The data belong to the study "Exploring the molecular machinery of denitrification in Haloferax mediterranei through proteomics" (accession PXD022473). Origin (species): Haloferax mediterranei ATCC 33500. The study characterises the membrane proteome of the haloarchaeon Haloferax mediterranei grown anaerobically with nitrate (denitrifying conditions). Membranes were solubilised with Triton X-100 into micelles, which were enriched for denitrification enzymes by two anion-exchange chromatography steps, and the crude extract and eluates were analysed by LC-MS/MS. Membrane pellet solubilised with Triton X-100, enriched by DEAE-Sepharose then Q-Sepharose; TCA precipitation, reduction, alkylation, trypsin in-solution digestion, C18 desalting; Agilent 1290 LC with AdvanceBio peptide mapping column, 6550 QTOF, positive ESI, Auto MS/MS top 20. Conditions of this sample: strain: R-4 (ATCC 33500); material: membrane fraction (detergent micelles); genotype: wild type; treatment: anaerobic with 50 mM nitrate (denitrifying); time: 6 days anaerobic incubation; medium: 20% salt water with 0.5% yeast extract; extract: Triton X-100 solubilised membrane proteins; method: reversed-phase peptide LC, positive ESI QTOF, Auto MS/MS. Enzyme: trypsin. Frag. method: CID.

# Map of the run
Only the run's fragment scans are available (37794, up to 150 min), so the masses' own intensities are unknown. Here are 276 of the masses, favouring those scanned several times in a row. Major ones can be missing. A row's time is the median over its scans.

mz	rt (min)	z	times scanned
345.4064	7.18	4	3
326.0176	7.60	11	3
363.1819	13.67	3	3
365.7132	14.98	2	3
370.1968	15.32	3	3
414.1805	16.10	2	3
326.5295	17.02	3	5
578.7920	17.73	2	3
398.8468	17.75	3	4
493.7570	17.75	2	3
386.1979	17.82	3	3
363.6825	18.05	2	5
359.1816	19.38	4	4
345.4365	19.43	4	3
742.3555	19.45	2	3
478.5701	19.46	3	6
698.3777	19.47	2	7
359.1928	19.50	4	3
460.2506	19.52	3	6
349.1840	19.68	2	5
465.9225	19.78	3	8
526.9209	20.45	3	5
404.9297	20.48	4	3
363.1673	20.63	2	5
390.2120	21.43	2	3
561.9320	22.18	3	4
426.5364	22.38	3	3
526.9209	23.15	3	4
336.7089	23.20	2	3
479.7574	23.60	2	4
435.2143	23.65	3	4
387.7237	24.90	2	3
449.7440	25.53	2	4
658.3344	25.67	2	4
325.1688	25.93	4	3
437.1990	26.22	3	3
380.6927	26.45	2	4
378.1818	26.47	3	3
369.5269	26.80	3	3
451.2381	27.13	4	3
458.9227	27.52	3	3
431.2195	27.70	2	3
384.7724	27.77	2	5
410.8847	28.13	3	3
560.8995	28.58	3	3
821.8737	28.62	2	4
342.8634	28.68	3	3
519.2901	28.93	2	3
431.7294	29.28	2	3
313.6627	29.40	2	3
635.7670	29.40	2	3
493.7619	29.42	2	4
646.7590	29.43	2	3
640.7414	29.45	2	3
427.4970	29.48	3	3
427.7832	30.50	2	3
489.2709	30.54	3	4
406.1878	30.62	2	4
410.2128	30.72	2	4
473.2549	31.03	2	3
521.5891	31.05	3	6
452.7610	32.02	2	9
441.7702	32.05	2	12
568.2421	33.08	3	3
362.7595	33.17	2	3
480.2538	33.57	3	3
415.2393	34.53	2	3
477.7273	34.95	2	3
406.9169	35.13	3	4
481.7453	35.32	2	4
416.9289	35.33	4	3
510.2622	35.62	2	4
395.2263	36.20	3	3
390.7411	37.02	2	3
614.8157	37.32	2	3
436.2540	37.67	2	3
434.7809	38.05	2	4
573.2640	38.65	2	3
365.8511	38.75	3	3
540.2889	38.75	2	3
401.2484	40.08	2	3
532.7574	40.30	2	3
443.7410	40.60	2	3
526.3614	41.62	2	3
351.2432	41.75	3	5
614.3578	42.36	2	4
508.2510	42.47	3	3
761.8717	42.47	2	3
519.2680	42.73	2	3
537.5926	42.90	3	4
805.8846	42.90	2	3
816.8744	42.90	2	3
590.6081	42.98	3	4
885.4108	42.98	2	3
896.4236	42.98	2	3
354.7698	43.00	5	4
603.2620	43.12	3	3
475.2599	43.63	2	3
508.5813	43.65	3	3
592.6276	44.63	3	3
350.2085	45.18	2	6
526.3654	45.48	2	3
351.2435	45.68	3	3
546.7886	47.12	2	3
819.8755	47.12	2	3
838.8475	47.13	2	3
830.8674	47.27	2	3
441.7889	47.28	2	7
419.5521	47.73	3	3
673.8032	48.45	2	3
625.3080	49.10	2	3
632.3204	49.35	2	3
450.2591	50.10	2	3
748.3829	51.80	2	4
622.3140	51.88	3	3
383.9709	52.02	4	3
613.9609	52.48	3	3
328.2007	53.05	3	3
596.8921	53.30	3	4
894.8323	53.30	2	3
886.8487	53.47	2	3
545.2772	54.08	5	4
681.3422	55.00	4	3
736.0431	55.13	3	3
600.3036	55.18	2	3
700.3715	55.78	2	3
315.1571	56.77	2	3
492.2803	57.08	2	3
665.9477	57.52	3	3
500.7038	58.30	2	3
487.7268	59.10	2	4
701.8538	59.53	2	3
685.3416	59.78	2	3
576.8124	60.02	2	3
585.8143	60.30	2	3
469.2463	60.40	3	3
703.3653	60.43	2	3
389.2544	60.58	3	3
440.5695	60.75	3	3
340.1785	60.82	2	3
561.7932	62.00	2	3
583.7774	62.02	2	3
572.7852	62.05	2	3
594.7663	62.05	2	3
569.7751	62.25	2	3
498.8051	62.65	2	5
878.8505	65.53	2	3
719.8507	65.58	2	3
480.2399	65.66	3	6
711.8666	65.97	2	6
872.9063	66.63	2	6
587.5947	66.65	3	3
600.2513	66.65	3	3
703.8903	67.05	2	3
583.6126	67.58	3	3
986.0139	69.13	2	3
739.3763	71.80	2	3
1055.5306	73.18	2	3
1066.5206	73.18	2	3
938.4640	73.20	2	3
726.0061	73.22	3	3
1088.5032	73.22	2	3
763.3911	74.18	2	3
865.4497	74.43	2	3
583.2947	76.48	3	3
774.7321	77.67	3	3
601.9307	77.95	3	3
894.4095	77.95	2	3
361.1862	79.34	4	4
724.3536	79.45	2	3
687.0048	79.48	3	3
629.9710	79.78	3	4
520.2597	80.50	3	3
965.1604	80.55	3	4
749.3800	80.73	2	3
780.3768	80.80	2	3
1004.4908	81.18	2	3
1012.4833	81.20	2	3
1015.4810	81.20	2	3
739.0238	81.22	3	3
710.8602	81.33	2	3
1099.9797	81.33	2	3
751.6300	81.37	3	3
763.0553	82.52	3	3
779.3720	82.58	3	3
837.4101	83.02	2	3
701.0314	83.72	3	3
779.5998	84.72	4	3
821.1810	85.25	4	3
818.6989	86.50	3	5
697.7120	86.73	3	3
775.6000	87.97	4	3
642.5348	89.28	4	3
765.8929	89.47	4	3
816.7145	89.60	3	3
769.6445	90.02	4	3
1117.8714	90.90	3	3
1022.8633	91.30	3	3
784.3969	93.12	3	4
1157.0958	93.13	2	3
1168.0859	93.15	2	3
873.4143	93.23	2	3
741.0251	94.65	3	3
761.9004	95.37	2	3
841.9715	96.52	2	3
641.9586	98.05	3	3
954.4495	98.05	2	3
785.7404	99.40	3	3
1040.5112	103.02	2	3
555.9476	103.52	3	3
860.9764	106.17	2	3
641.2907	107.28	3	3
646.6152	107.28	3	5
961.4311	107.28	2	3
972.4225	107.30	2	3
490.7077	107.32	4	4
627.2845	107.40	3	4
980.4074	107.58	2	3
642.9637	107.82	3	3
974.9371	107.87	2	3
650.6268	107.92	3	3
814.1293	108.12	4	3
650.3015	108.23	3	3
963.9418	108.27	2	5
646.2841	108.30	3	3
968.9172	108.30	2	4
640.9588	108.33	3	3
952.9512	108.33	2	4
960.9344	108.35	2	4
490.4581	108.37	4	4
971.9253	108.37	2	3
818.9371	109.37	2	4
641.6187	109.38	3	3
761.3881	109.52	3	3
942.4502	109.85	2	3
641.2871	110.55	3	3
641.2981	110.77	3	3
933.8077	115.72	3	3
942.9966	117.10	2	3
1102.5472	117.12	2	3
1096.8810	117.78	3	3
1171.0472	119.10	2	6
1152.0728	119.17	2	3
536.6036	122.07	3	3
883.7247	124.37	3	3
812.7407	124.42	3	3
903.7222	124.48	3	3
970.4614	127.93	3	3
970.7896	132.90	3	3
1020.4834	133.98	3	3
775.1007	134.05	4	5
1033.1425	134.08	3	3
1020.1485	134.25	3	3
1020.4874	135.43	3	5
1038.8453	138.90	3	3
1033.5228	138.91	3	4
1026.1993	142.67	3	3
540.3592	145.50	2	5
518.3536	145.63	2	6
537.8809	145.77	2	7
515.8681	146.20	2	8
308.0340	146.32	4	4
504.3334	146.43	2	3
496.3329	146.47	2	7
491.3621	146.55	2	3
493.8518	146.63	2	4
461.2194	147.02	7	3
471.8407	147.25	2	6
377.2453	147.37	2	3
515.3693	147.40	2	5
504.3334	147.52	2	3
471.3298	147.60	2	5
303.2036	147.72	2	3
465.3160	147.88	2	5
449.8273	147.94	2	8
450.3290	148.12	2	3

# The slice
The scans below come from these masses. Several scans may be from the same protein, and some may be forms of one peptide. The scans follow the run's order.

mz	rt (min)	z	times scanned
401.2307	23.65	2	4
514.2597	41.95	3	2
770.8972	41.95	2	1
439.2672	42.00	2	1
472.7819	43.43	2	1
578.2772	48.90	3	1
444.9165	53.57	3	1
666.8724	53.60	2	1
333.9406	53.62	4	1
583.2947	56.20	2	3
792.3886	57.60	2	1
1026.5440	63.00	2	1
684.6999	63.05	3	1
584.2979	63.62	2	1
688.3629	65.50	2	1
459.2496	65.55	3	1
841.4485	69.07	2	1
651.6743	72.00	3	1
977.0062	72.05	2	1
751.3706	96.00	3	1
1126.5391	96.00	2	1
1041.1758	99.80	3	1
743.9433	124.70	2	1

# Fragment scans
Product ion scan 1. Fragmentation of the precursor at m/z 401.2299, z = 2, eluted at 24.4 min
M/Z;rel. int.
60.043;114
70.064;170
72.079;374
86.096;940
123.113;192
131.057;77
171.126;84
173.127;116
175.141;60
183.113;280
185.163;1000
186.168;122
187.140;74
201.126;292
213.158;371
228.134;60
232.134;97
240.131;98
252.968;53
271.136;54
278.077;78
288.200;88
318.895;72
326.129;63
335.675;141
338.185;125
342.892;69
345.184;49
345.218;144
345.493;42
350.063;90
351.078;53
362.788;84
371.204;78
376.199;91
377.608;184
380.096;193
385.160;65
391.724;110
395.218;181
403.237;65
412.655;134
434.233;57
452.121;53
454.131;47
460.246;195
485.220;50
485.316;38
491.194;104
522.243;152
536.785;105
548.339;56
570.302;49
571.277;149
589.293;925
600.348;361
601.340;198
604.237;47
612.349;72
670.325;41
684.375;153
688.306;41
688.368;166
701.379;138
Proposed peptide: LVEDGIR, 75%
Peak labels:
288.200	y2 +IR
345.218	y3 +G
460.246	y4 +D
589.293	y5 +E
688.368	y6 +V
213.158	b2 +LV
571.277	y5-18
335.675	y6-18^2+
185.163	a2
72.079	immonium V
86.096	immonium L/I
186.168	a2 M+1

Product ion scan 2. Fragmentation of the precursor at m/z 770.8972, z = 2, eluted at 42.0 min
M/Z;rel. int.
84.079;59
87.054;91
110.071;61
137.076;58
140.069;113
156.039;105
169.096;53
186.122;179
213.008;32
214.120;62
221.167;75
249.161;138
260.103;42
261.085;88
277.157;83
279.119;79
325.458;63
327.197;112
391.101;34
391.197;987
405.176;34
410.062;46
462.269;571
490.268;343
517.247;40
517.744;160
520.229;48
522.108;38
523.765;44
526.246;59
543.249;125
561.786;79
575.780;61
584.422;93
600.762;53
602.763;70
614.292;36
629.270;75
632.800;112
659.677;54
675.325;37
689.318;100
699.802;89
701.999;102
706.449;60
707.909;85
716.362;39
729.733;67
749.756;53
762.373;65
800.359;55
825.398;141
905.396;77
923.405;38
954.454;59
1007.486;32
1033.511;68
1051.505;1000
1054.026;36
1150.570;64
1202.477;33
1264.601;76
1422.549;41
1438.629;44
Proposed peptide: LYNVPEPVEHTDK, 90%
Peak labels:
825.398	y7
954.454	y8 +E
1051.505	y9 +P
526.246	y9^2+
1150.570	y10 +V
575.780	y10^2+
1264.601	y11 +N
632.800	y11^2+
277.157	b2 +LY
391.197	b3 +N
490.268	b4 +V
716.362	b6 +PE
1033.511	y9-18
517.247	y9-18^2+
517.744	y9-17^2+
689.318	b12-17^2+
249.161	a2
462.269	a4
762.373	precursor-17^2+
186.122	int NV-28
214.120	int NV
87.054	immonium N
110.071	immonium H

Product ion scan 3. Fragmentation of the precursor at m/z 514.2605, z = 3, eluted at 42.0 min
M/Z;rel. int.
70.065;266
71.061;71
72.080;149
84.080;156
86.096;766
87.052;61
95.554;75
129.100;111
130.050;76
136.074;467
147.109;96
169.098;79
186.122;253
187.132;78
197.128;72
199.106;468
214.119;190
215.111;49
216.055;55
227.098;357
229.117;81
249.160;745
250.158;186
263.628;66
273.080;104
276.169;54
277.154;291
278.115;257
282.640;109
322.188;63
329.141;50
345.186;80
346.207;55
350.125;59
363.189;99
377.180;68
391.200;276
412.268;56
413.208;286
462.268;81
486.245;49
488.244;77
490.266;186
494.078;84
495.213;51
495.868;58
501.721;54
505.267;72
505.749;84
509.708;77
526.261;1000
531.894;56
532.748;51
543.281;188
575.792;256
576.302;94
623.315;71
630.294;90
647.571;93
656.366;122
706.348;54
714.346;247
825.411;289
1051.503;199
Same neutral mass as scan 2, at another charge and at about the same time. Shared peaks include scan 2's b2, b3, b4, y7, y9 and y10^2+.
Proposed peptide: LYNVPEPVEHTDK, 99%
Peak labels:
363.189	y3 +TDK
825.411	y7
413.208	y7^2+
1051.503	y9 +PE
526.261	y9^2+
575.792	y10^2+ +V
714.346	y12^2+ +YN
277.154	b2 +LY
391.200	b3 +N
490.266	b4 +V
249.160	a2
186.122	int NV-28
197.128	int VP
214.119	int NV
229.117	int VE
278.115	int YN
377.180	int YNV
70.065	immonium P
72.080	immonium V
84.080	immonium K-17
86.096	immonium L/I
136.074	immonium Y

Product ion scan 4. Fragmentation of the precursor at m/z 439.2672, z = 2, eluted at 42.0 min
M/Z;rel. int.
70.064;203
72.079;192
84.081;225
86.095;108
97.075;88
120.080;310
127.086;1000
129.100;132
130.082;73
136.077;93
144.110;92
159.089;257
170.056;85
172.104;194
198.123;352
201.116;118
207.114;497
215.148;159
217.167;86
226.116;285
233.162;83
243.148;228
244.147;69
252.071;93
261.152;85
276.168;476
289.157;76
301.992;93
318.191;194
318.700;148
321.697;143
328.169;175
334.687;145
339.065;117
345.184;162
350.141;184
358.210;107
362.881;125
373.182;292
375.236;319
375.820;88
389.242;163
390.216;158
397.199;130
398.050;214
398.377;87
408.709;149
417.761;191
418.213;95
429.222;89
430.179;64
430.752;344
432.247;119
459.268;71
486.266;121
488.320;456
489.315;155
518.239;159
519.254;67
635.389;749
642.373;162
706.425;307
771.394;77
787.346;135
Proposed peptide: K(carb)AFLVTR, 85%; or (carb)-KAFLVTR, 5%
Peak labels (top candidate):
276.168	y2 +TR
375.236	y3 +V
488.320	y4 +L
635.389	y5 +F
706.425	y6 +A
243.148	b2 +K(carb)A
390.216	b3 +F
358.210	y3-17
226.116	b2-17
215.148	a2
430.752	precursor-17^2+
86.095	immonium L/I
120.080	immonium F

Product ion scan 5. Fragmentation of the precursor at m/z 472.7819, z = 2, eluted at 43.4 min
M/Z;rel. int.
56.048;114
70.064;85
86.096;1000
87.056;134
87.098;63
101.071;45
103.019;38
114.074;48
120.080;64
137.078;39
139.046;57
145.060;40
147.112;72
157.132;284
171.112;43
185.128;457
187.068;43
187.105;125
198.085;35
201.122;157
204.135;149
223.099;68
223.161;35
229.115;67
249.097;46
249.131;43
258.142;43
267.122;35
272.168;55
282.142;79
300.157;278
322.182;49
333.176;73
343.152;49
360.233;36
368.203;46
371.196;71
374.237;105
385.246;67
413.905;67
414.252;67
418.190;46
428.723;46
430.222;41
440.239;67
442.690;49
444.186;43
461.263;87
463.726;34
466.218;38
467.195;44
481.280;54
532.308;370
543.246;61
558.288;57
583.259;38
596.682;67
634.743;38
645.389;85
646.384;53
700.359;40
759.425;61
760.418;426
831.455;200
Proposed peptide: LADIASGIGK, 90%
Peak labels:
147.112	y1 +K
204.135	y2 +G
374.237	y4 +GI
461.263	y5 +S
532.308	y6 +A
645.389	y7 +I
760.418	y8 +D
831.455	y9 +A
185.128	b2 +LA
300.157	b3 +D
187.105	y2-17
258.142	y6-17^2+
282.142	b3-18
157.132	a2
145.060	int SG
171.112	int GI
86.096	immonium L/I
87.098	immonium L/I M+1

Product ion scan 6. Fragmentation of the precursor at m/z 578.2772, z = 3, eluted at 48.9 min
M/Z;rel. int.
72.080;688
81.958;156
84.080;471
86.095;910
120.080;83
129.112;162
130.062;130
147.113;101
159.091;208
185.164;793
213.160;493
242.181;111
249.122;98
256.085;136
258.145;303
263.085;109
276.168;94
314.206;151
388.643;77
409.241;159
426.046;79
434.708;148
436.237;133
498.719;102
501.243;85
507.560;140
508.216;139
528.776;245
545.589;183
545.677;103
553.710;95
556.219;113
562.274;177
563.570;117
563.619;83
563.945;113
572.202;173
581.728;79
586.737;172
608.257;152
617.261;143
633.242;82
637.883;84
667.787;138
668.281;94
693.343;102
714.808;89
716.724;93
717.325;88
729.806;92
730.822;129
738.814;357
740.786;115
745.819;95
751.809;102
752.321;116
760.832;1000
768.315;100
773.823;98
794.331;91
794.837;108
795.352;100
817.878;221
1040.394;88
Proposed peptide: unidentified

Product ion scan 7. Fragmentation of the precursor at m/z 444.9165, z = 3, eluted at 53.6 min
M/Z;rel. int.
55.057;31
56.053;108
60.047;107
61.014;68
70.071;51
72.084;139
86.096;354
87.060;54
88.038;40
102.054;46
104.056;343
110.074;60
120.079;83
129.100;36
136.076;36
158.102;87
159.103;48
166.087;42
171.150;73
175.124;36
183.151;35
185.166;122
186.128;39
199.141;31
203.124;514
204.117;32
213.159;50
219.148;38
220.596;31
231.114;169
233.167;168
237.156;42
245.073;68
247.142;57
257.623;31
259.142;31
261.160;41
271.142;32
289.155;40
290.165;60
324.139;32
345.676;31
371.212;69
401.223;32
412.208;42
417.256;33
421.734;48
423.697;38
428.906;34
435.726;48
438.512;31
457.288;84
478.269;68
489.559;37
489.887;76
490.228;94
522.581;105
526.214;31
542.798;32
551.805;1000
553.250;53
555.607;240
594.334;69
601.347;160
Proposed peptide: MVFLTFHGKPR, 99%
Peak labels:
457.288	y4
371.212	y6^2+ +FH
421.734	y7^2+ +T
478.269	y8^2+ +L
551.805	y9^2+ +F
601.347	y10^2+ +V
231.114	b2 +MV
542.798	y9-18^2+
203.124	a2
219.148	int VF-28
247.142	int VF
261.160	int FL
86.096	immonium L/I
120.079	immonium F

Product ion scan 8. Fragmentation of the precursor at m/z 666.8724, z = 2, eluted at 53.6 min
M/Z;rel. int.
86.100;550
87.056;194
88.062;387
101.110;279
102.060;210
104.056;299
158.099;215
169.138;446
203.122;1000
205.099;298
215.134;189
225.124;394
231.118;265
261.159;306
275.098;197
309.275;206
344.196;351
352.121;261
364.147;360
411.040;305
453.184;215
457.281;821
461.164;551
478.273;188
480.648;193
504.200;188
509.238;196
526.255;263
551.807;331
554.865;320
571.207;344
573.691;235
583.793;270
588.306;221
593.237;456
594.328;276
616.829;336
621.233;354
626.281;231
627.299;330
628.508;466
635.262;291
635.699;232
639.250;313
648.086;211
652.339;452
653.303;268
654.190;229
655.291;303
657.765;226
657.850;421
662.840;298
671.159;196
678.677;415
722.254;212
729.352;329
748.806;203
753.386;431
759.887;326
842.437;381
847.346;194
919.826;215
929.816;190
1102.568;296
Same neutral mass as scan 7, at another charge and at about the same time. The peaks in common include scan 7's b2, y4, y8^2+ and y9^2+.
Proposed peptide: MVFLTFHGKPR, 85%
Peak labels:
457.281	y4
478.273	y8^2+
551.807	y9^2+ +F
231.118	b2 +MV
203.122	a2
657.850	precursor-18^2+

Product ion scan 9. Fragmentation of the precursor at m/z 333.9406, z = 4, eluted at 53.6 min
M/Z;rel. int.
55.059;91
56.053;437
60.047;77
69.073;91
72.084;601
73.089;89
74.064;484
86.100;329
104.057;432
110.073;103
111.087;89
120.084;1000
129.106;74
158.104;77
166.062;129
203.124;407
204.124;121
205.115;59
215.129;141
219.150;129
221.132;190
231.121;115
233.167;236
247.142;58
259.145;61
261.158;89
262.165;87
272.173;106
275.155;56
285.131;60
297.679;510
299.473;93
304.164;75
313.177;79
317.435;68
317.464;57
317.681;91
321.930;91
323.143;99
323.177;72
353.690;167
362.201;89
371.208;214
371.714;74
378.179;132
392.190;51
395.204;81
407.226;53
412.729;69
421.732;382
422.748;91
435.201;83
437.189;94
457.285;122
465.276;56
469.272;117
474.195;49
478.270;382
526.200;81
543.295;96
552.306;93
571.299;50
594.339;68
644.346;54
Same neutral mass as scan 8, at another charge and at about the same time. The peaks in common include that scan's b2, y4 and y8^2+.
Proposed peptide: MVFLTFHGKPR, 90%
Peak labels:
272.173	y2 +PR
457.285	y4 +GK
594.339	y5 +H
297.679	y5^2+
371.208	y6^2+ +F
421.732	y7^2+ +T
478.270	y8^2+ +L
231.121	b2 +MV
378.179	b3 +F
412.729	y7-18^2+
469.272	y8-18^2+
543.295	y9-17^2+
571.299	b10-17^2+
203.124	a2
110.073	immonium H

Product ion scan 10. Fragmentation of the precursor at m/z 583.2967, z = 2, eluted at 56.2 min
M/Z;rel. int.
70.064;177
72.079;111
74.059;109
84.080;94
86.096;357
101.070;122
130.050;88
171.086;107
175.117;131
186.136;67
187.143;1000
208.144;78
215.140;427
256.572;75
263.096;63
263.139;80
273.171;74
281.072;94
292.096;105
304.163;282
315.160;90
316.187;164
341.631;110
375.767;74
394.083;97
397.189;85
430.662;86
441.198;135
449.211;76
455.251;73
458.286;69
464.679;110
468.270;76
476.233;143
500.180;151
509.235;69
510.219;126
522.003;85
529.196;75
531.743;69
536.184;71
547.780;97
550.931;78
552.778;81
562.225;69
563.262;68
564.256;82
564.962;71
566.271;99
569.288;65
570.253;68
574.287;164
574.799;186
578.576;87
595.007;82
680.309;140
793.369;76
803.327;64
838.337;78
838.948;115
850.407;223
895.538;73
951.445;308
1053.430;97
Proposed peptide: TLTGLNFDER, 99%
Peak labels:
175.117	y1 +R
304.163	y2 +E
680.309	y5 +NFD
793.369	y6 +L
397.189	y6^2+
850.407	y7 +G
951.445	y8 +T
476.233	y8^2+
215.140	b2 +TL
316.187	b3 +T
74.059	a1
187.143	a2
574.287	precursor-18^2+
86.096	immonium L/I

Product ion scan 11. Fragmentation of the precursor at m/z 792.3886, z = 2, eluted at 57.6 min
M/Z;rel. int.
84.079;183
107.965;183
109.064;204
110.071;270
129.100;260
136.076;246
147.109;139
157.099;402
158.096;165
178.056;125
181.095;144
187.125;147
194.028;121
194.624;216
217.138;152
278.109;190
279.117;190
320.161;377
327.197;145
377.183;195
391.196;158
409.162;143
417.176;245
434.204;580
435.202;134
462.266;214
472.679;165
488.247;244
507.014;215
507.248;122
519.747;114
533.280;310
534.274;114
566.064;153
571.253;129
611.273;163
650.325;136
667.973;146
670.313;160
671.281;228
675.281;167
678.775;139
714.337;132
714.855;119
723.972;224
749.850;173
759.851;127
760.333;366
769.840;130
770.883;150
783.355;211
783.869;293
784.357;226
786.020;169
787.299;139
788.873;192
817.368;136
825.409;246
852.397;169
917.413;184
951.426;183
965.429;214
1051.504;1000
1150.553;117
Proposed peptide: (carb)-LYNVPEPVEHTDK, 35%
Peak labels:
825.409	y7
1051.504	y9 +PE
1150.553	y10 +V
714.337	y12^2+ +YN
157.099	b1 +(carb)-L
320.161	b2 +Y
434.204	b3 +N
533.280	b4 +V
611.273	y5-18
417.176	b3-17
129.100	a1
783.869	precursor-17^2+
377.183	int YNV
110.071	immonium H
136.076	immonium Y

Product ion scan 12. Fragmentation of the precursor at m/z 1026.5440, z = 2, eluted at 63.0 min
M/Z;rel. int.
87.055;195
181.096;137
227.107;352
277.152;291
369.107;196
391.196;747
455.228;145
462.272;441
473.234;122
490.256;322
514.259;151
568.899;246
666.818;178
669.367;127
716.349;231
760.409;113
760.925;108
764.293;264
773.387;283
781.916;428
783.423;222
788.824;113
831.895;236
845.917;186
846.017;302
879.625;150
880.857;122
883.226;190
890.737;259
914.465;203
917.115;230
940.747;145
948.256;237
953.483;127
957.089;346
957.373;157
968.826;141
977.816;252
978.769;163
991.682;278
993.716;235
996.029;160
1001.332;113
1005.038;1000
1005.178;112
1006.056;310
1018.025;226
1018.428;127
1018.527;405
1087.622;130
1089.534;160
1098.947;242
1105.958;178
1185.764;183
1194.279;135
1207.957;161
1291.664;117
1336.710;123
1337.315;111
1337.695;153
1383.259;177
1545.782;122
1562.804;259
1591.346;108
Proposed peptide: LYNVPEPVEHTDKLGGIK(carb), 15%; or LYNVPEPVEHTDK(carb)LGGIK, 10%
Peak labels (top candidate):
1336.710	y12
1562.804	y14 +PE
781.916	y14^2+
277.152	b2 +LY
391.196	b3 +N
490.256	b4 +V
716.349	b6 +PE
1545.782	y14-17
773.387	y14-17^2+
473.234	b4-17
1018.025	precursor-17^2+
87.055	immonium N
1018.527	precursor-17^2+ M+1

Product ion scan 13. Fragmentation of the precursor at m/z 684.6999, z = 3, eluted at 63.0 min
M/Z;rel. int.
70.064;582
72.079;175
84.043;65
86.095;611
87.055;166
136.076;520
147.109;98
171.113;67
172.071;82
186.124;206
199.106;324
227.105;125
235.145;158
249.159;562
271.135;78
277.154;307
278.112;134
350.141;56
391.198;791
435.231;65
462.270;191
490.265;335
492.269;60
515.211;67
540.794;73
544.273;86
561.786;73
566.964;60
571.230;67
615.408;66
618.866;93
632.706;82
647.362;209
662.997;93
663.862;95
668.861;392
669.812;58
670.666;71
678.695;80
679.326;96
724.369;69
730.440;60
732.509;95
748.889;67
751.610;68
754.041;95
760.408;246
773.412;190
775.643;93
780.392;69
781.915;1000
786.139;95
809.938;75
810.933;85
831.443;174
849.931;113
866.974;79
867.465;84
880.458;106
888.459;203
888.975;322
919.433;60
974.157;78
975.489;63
Proposed peptide: no confident match

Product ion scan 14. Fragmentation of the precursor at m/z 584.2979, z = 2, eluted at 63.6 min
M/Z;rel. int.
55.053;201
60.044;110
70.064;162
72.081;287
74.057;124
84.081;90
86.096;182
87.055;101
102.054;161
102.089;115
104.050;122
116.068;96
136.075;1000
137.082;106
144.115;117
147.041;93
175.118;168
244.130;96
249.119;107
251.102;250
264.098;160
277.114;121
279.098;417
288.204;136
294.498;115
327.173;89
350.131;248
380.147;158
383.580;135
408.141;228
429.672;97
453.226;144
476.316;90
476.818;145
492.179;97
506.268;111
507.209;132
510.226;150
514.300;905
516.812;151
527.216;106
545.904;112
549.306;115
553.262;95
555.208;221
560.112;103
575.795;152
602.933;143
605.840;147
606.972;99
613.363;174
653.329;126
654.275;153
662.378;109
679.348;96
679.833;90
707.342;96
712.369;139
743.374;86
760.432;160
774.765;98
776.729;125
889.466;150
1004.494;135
Proposed peptide: YDEFVPELR, 90%
Peak labels:
175.118	y1 +R
288.204	y2 +L
514.300	y4 +PE
613.363	y5 +V
760.432	y6 +F
889.466	y7 +E
1004.494	y8 +D
279.098	b2 +YD
408.141	b3 +E
555.208	b4 +F
654.275	b5 +V
251.102	a2
380.147	a3
527.216	a4
70.064	immonium P
72.081	immonium V
86.096	immonium L/I
102.054	immonium E
136.075	immonium Y

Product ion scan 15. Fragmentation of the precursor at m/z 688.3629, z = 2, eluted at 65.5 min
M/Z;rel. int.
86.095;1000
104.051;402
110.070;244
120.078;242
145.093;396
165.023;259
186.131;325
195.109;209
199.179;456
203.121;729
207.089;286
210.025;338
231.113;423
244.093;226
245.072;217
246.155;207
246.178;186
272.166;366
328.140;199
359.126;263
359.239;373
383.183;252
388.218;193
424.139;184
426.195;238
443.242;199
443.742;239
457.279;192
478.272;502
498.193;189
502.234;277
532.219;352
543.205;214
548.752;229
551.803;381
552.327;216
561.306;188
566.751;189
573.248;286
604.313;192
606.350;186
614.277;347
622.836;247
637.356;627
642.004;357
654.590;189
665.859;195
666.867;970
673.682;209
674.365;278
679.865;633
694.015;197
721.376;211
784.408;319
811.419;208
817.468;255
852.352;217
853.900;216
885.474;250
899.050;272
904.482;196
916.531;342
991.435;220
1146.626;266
Proposed peptide: MVFLTFHGK(carb)PR, 25%
Peak labels:
272.166	y2 +PR
637.356	y5 +HGK(carb)
784.408	y6 +F
885.474	y7 +T
443.242	y7^2+
622.836	y10^2+ +VFL
231.113	b2 +MV
721.376	b6-18
203.121	a2
679.865	precursor-17^2+
86.095	immonium L/I
104.051	immonium M
110.070	immonium H
120.078	immonium F

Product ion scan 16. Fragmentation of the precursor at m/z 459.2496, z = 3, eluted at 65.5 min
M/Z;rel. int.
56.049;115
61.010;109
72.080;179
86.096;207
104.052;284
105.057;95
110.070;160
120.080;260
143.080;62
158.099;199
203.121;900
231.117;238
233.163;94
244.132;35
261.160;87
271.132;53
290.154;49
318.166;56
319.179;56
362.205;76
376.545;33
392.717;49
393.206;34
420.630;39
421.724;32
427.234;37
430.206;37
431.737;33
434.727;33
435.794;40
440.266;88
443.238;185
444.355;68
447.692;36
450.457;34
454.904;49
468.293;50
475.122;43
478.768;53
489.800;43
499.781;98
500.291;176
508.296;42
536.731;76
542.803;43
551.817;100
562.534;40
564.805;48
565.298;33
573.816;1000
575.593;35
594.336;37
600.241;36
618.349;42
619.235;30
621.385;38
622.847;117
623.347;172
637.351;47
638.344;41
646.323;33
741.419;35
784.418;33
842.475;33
Compared with scan 9, this peptide measures about 42.99 Da heavier. Recurring here: scan 9's b2. Moved by the same mass, divided by the ion's charge: scan 9's y4 to 500.291, y5^2+ to 319.179, y7^2+ to 443.238.
Proposed peptide: MVFLTFHGK(carb)PR, 85%
Peak labels:
500.291	y4
637.351	y5 +H
319.179	y5^2+
784.418	y6 +F
392.717	y6^2+
443.238	y7^2+ +T
499.781	y8^2+ +L
622.847	y10^2+ +VF
231.117	b2 +MV
434.727	y7-17^2+
564.805	y9-17^2+
203.121	a2
233.163	int FL-28
261.160	int FL
362.205	int FLT
72.080	immonium V
86.096	immonium L/I
104.052	immonium M
110.070	immonium H
120.080	immonium F
623.347	y10^2+ M+1

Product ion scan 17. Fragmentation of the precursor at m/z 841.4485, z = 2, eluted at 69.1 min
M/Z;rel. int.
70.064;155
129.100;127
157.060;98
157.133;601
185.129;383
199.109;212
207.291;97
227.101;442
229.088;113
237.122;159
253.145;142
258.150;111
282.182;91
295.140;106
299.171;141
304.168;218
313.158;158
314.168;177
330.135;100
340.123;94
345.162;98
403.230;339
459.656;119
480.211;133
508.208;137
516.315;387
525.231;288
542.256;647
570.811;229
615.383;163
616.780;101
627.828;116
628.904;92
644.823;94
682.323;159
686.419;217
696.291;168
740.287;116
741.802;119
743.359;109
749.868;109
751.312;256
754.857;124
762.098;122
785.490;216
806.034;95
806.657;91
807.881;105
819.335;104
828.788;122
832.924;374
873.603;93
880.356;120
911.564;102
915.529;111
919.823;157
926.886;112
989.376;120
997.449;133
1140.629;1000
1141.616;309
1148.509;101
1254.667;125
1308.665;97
Proposed peptide: AIENNPEEVAVLVER, 99%
Peak labels:
403.230	y3 +VER
516.315	y4 +L
615.383	y5 +V
686.419	y6 +A
785.490	y7 +V
1140.629	y10 +PEE
570.811	y10^2+
1254.667	y11 +N
185.129	b2 +AI
314.168	b3 +E
542.256	b5 +NN
525.231	b5-17
157.133	a2
832.924	precursor-17^2+
199.109	int PE-28
227.101	int PE
70.064	immonium P

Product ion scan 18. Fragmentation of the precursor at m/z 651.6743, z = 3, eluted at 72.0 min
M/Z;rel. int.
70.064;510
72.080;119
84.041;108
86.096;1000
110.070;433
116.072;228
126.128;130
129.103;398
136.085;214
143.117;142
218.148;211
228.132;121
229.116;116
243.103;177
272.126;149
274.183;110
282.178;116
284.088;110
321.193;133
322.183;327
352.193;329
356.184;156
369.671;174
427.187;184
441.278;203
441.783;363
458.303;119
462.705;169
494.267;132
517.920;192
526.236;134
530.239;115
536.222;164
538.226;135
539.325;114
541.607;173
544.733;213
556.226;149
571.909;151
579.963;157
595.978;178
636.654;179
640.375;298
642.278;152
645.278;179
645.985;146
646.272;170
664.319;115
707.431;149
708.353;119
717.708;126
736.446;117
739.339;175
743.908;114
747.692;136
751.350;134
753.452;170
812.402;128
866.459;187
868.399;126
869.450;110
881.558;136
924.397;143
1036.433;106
Proposed peptide: AVGDAEEAEAEPVGAVGLLR, 60%
Peak labels:
458.303	y4
881.558	y9
441.278	y9^2+
228.132	b3 +AVG
143.117	a2
645.985	precursor-17^3+
272.126	int VGD
70.064	immonium P
72.080	immonium V
86.096	immonium L/I

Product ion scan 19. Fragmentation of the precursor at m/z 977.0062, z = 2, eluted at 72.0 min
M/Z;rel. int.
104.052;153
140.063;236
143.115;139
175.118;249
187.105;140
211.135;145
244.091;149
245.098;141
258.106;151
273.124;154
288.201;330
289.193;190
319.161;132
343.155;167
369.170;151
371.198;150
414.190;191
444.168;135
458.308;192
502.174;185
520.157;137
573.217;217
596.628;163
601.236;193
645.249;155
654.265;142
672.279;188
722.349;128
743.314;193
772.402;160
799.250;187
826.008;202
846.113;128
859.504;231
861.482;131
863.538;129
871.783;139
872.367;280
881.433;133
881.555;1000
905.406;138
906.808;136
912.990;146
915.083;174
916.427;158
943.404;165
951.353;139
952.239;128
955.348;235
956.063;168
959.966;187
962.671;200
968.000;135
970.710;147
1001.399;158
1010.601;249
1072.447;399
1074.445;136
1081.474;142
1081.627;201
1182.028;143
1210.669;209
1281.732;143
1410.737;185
Proposed peptide: AVGDAEEAEAEPVGAVGLLR, 99%
Peak labels:
175.118	y1 +R
288.201	y2 +L
458.308	y4 +GL
881.555	y9
1010.601	y10 +E
1081.627	y11 +A
1210.669	y12 +E
1281.732	y13 +A
1410.737	y14 +E
343.155	b4
414.190	b5 +A
672.279	b7 +EE
743.314	b8 +A
872.367	b9 +E
943.404	b10 +A
1072.447	b11 +E
654.265	b7-18
143.115	a2
968.000	precursor-18^2+
244.091	int GDA

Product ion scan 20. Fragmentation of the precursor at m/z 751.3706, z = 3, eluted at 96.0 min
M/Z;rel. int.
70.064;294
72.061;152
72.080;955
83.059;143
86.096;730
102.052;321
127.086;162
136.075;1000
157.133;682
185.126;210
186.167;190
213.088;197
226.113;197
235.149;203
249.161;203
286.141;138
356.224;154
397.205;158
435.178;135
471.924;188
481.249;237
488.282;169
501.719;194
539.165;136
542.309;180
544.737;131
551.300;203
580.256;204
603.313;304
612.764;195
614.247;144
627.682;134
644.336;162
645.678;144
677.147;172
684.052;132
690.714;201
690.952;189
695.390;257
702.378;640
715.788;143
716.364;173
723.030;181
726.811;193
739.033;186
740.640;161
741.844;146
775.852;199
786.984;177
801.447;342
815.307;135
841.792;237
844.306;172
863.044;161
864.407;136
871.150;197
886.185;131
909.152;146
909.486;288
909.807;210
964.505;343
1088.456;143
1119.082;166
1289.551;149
Proposed peptide: AIADAESETEAAEYVVDAIER, 90%
Peak labels:
488.282	y4
603.313	y5 +D
702.378	y6 +V
801.447	y7 +V
964.505	y8 +Y
185.126	b2 +AI
1088.456	b11
157.133	a2
286.141	int VDA
72.080	immonium V
86.096	immonium L/I
136.075	immonium Y

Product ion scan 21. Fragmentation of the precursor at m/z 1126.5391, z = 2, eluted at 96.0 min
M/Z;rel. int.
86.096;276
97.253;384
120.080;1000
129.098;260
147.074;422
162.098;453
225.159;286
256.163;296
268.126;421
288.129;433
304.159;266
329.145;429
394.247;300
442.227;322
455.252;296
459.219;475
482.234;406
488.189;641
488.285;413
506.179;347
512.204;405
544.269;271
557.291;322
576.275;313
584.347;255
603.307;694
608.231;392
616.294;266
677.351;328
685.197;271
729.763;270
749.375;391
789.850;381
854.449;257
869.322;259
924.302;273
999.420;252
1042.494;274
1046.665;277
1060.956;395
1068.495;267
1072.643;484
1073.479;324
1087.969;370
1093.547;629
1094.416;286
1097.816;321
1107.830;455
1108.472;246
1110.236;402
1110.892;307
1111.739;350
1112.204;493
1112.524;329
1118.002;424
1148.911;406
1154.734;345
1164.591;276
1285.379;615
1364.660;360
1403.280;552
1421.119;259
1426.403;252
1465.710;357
Proposed peptide: AIADAESETEAAEYVVDAIER, 90%
Peak labels:
304.159	y2 +ER
488.285	y4 +AI
603.307	y5 +D
1093.547	y9
1164.591	y10 +A
1364.660	y12 +EA
1465.710	y13 +T
256.163	b3 +AIA
442.227	b5 +DA
999.420	b10-18
1118.002	precursor-17^2+
86.096	immonium L/I

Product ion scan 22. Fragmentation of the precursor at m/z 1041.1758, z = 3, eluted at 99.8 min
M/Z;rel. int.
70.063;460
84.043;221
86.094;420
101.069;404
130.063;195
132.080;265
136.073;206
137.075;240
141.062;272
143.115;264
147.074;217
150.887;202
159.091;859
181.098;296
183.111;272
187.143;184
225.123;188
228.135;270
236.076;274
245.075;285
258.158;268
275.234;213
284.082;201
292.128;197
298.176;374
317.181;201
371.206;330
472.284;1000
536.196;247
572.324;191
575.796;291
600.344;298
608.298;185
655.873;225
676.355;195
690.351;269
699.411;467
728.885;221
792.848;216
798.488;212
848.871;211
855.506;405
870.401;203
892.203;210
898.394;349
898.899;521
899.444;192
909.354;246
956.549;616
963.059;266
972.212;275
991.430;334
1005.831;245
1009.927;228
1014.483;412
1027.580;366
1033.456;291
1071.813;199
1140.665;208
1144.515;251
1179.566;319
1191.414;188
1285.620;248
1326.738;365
Proposed peptide: TTLYNNYYQDEYQVWIATGVVQPISR, 90%
Peak labels:
472.284	y4
600.344	y5 +Q
699.411	y6 +V
798.488	y7 +V
855.506	y8 +G
956.549	y9 +T
1027.580	y10 +A
1140.665	y11 +I
1326.738	y12 +W
870.401	b7
1033.456	b8 +Y
228.135	y4-17^2+
298.176	b3-18
371.206	int WIA
536.196	int YQDE
70.063	immonium P
84.043	immonium E-18
86.094	immonium L/I
101.069	immonium Q
136.073	immonium Y
159.091	immonium W

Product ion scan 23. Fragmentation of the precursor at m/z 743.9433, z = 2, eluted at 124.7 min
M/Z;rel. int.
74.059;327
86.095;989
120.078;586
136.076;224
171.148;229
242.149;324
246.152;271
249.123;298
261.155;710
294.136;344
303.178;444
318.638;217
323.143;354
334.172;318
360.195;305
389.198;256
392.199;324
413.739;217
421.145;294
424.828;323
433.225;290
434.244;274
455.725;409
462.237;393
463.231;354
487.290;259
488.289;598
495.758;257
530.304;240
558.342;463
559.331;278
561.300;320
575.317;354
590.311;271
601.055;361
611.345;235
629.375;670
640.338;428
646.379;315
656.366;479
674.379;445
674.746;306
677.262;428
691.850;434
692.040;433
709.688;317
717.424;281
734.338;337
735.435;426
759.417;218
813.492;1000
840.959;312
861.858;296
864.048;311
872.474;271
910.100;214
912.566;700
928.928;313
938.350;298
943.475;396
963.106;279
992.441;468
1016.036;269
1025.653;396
Proposed peptide: AGLGYLVALAAALGAR, 99%
Peak labels:
246.152	y2 +AR
303.178	y3 +G
487.290	y5 +AL
558.342	y6 +A
629.375	y7 +A
813.492	y9 +AL
912.566	y10 +V
1025.653	y11 +L
242.149	b3 +AGL
462.237	b5 +GY
575.317	b6 +L
674.379	b7 +V
656.366	b7-18
735.435	precursor-17^2+
86.095	immonium L/I
136.076	immonium Y

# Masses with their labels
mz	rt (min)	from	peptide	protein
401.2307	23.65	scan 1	LVEDGIR (uncertain)	Uncharacterized protein (I3R6D8), if the peptide is right
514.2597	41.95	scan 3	LYNVPEPVEHTDK	nuoL
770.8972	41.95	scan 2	LYNVPEPVEHTDK	nuoL
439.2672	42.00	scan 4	K(carb)AFLVTR (site uncertain)	nuoL
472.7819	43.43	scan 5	LADIASGIGK	snz1
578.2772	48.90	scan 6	unlabelled	-
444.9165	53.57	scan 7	MVFLTFHGKPR	nuoL
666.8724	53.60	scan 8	MVFLTFHGKPR	nuoL
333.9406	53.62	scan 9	MVFLTFHGKPR	nuoL
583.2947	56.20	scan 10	TLTGLNFDER	snz1
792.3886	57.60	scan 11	(carb)-LYNVPEPVEHTDK (only a guess)	nuoL, if the peptide is right
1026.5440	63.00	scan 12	LYNVPEPVEHTDKLGGIK(carb) (only a guess)	nuoL, if the peptide is right
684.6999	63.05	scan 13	unlabelled	-
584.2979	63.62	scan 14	YDEFVPELR	Uncharacterized protein (I3R6D8)
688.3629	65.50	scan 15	MVFLTFHGK(carb)PR (only a guess)	nuoL, if the peptide is right
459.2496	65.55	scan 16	MVFLTFHGK(carb)PR	nuoL
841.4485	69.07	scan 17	AIENNPEEVAVLVER	DUF1641 domain-containing protein (I3R0V0)
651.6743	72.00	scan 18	AVGDAEEAEAEPVGAVGLLR (uncertain)	DUF1641 domain-containing protein (I3R0V0), if the peptide is right
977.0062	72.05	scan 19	AVGDAEEAEAEPVGAVGLLR	DUF1641 domain-containing protein (I3R0V0)
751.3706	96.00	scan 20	AIADAESETEAAEYVVDAIER	Uncharacterized protein (I3R6D8)
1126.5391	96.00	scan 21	AIADAESETEAAEYVVDAIER	Uncharacterized protein (I3R6D8)
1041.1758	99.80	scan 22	TTLYNNYYQDEYQVWIATGVVQPISR	nuoL
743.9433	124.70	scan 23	AGLGYLVALAAALGAR	DUF1641 domain-containing protein (I3R0V0)

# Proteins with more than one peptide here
- Scans 2, 3, 4, 7, 8, 9, 16 and 22: 4 peptides of NADH dehydrogenase, subunit L (Ubiquinone) (nuoL, I3R392). These scans cover residues 174-180, 460-470, 573-585 and 591-616 of its 678 residues. Scans 11, 12 and 15 may belong here too.
- Scans 5 and 10: 2 peptides of Pyridoxal 5'-phosphate synthase subunit PdxS (snz1, I3R722). These scans cover residues 181-190 and 272-281 of its 302 residues.
- Scans 14, 20 and 21: 2 peptides of Uncharacterized protein (HFX_2107, I3R6D8). These scans cover residues 43-63 and 71-79 of its 130 residues. Scan 1 may belong here too.
- Scans 17, 19 and 23: 3 peptides of DUF1641 domain-containing protein (HFX_0118, I3R0V0). These scans cover residues 21-35, 90-109 and 118-133 of its 137 residues. Scan 18 may belong here too.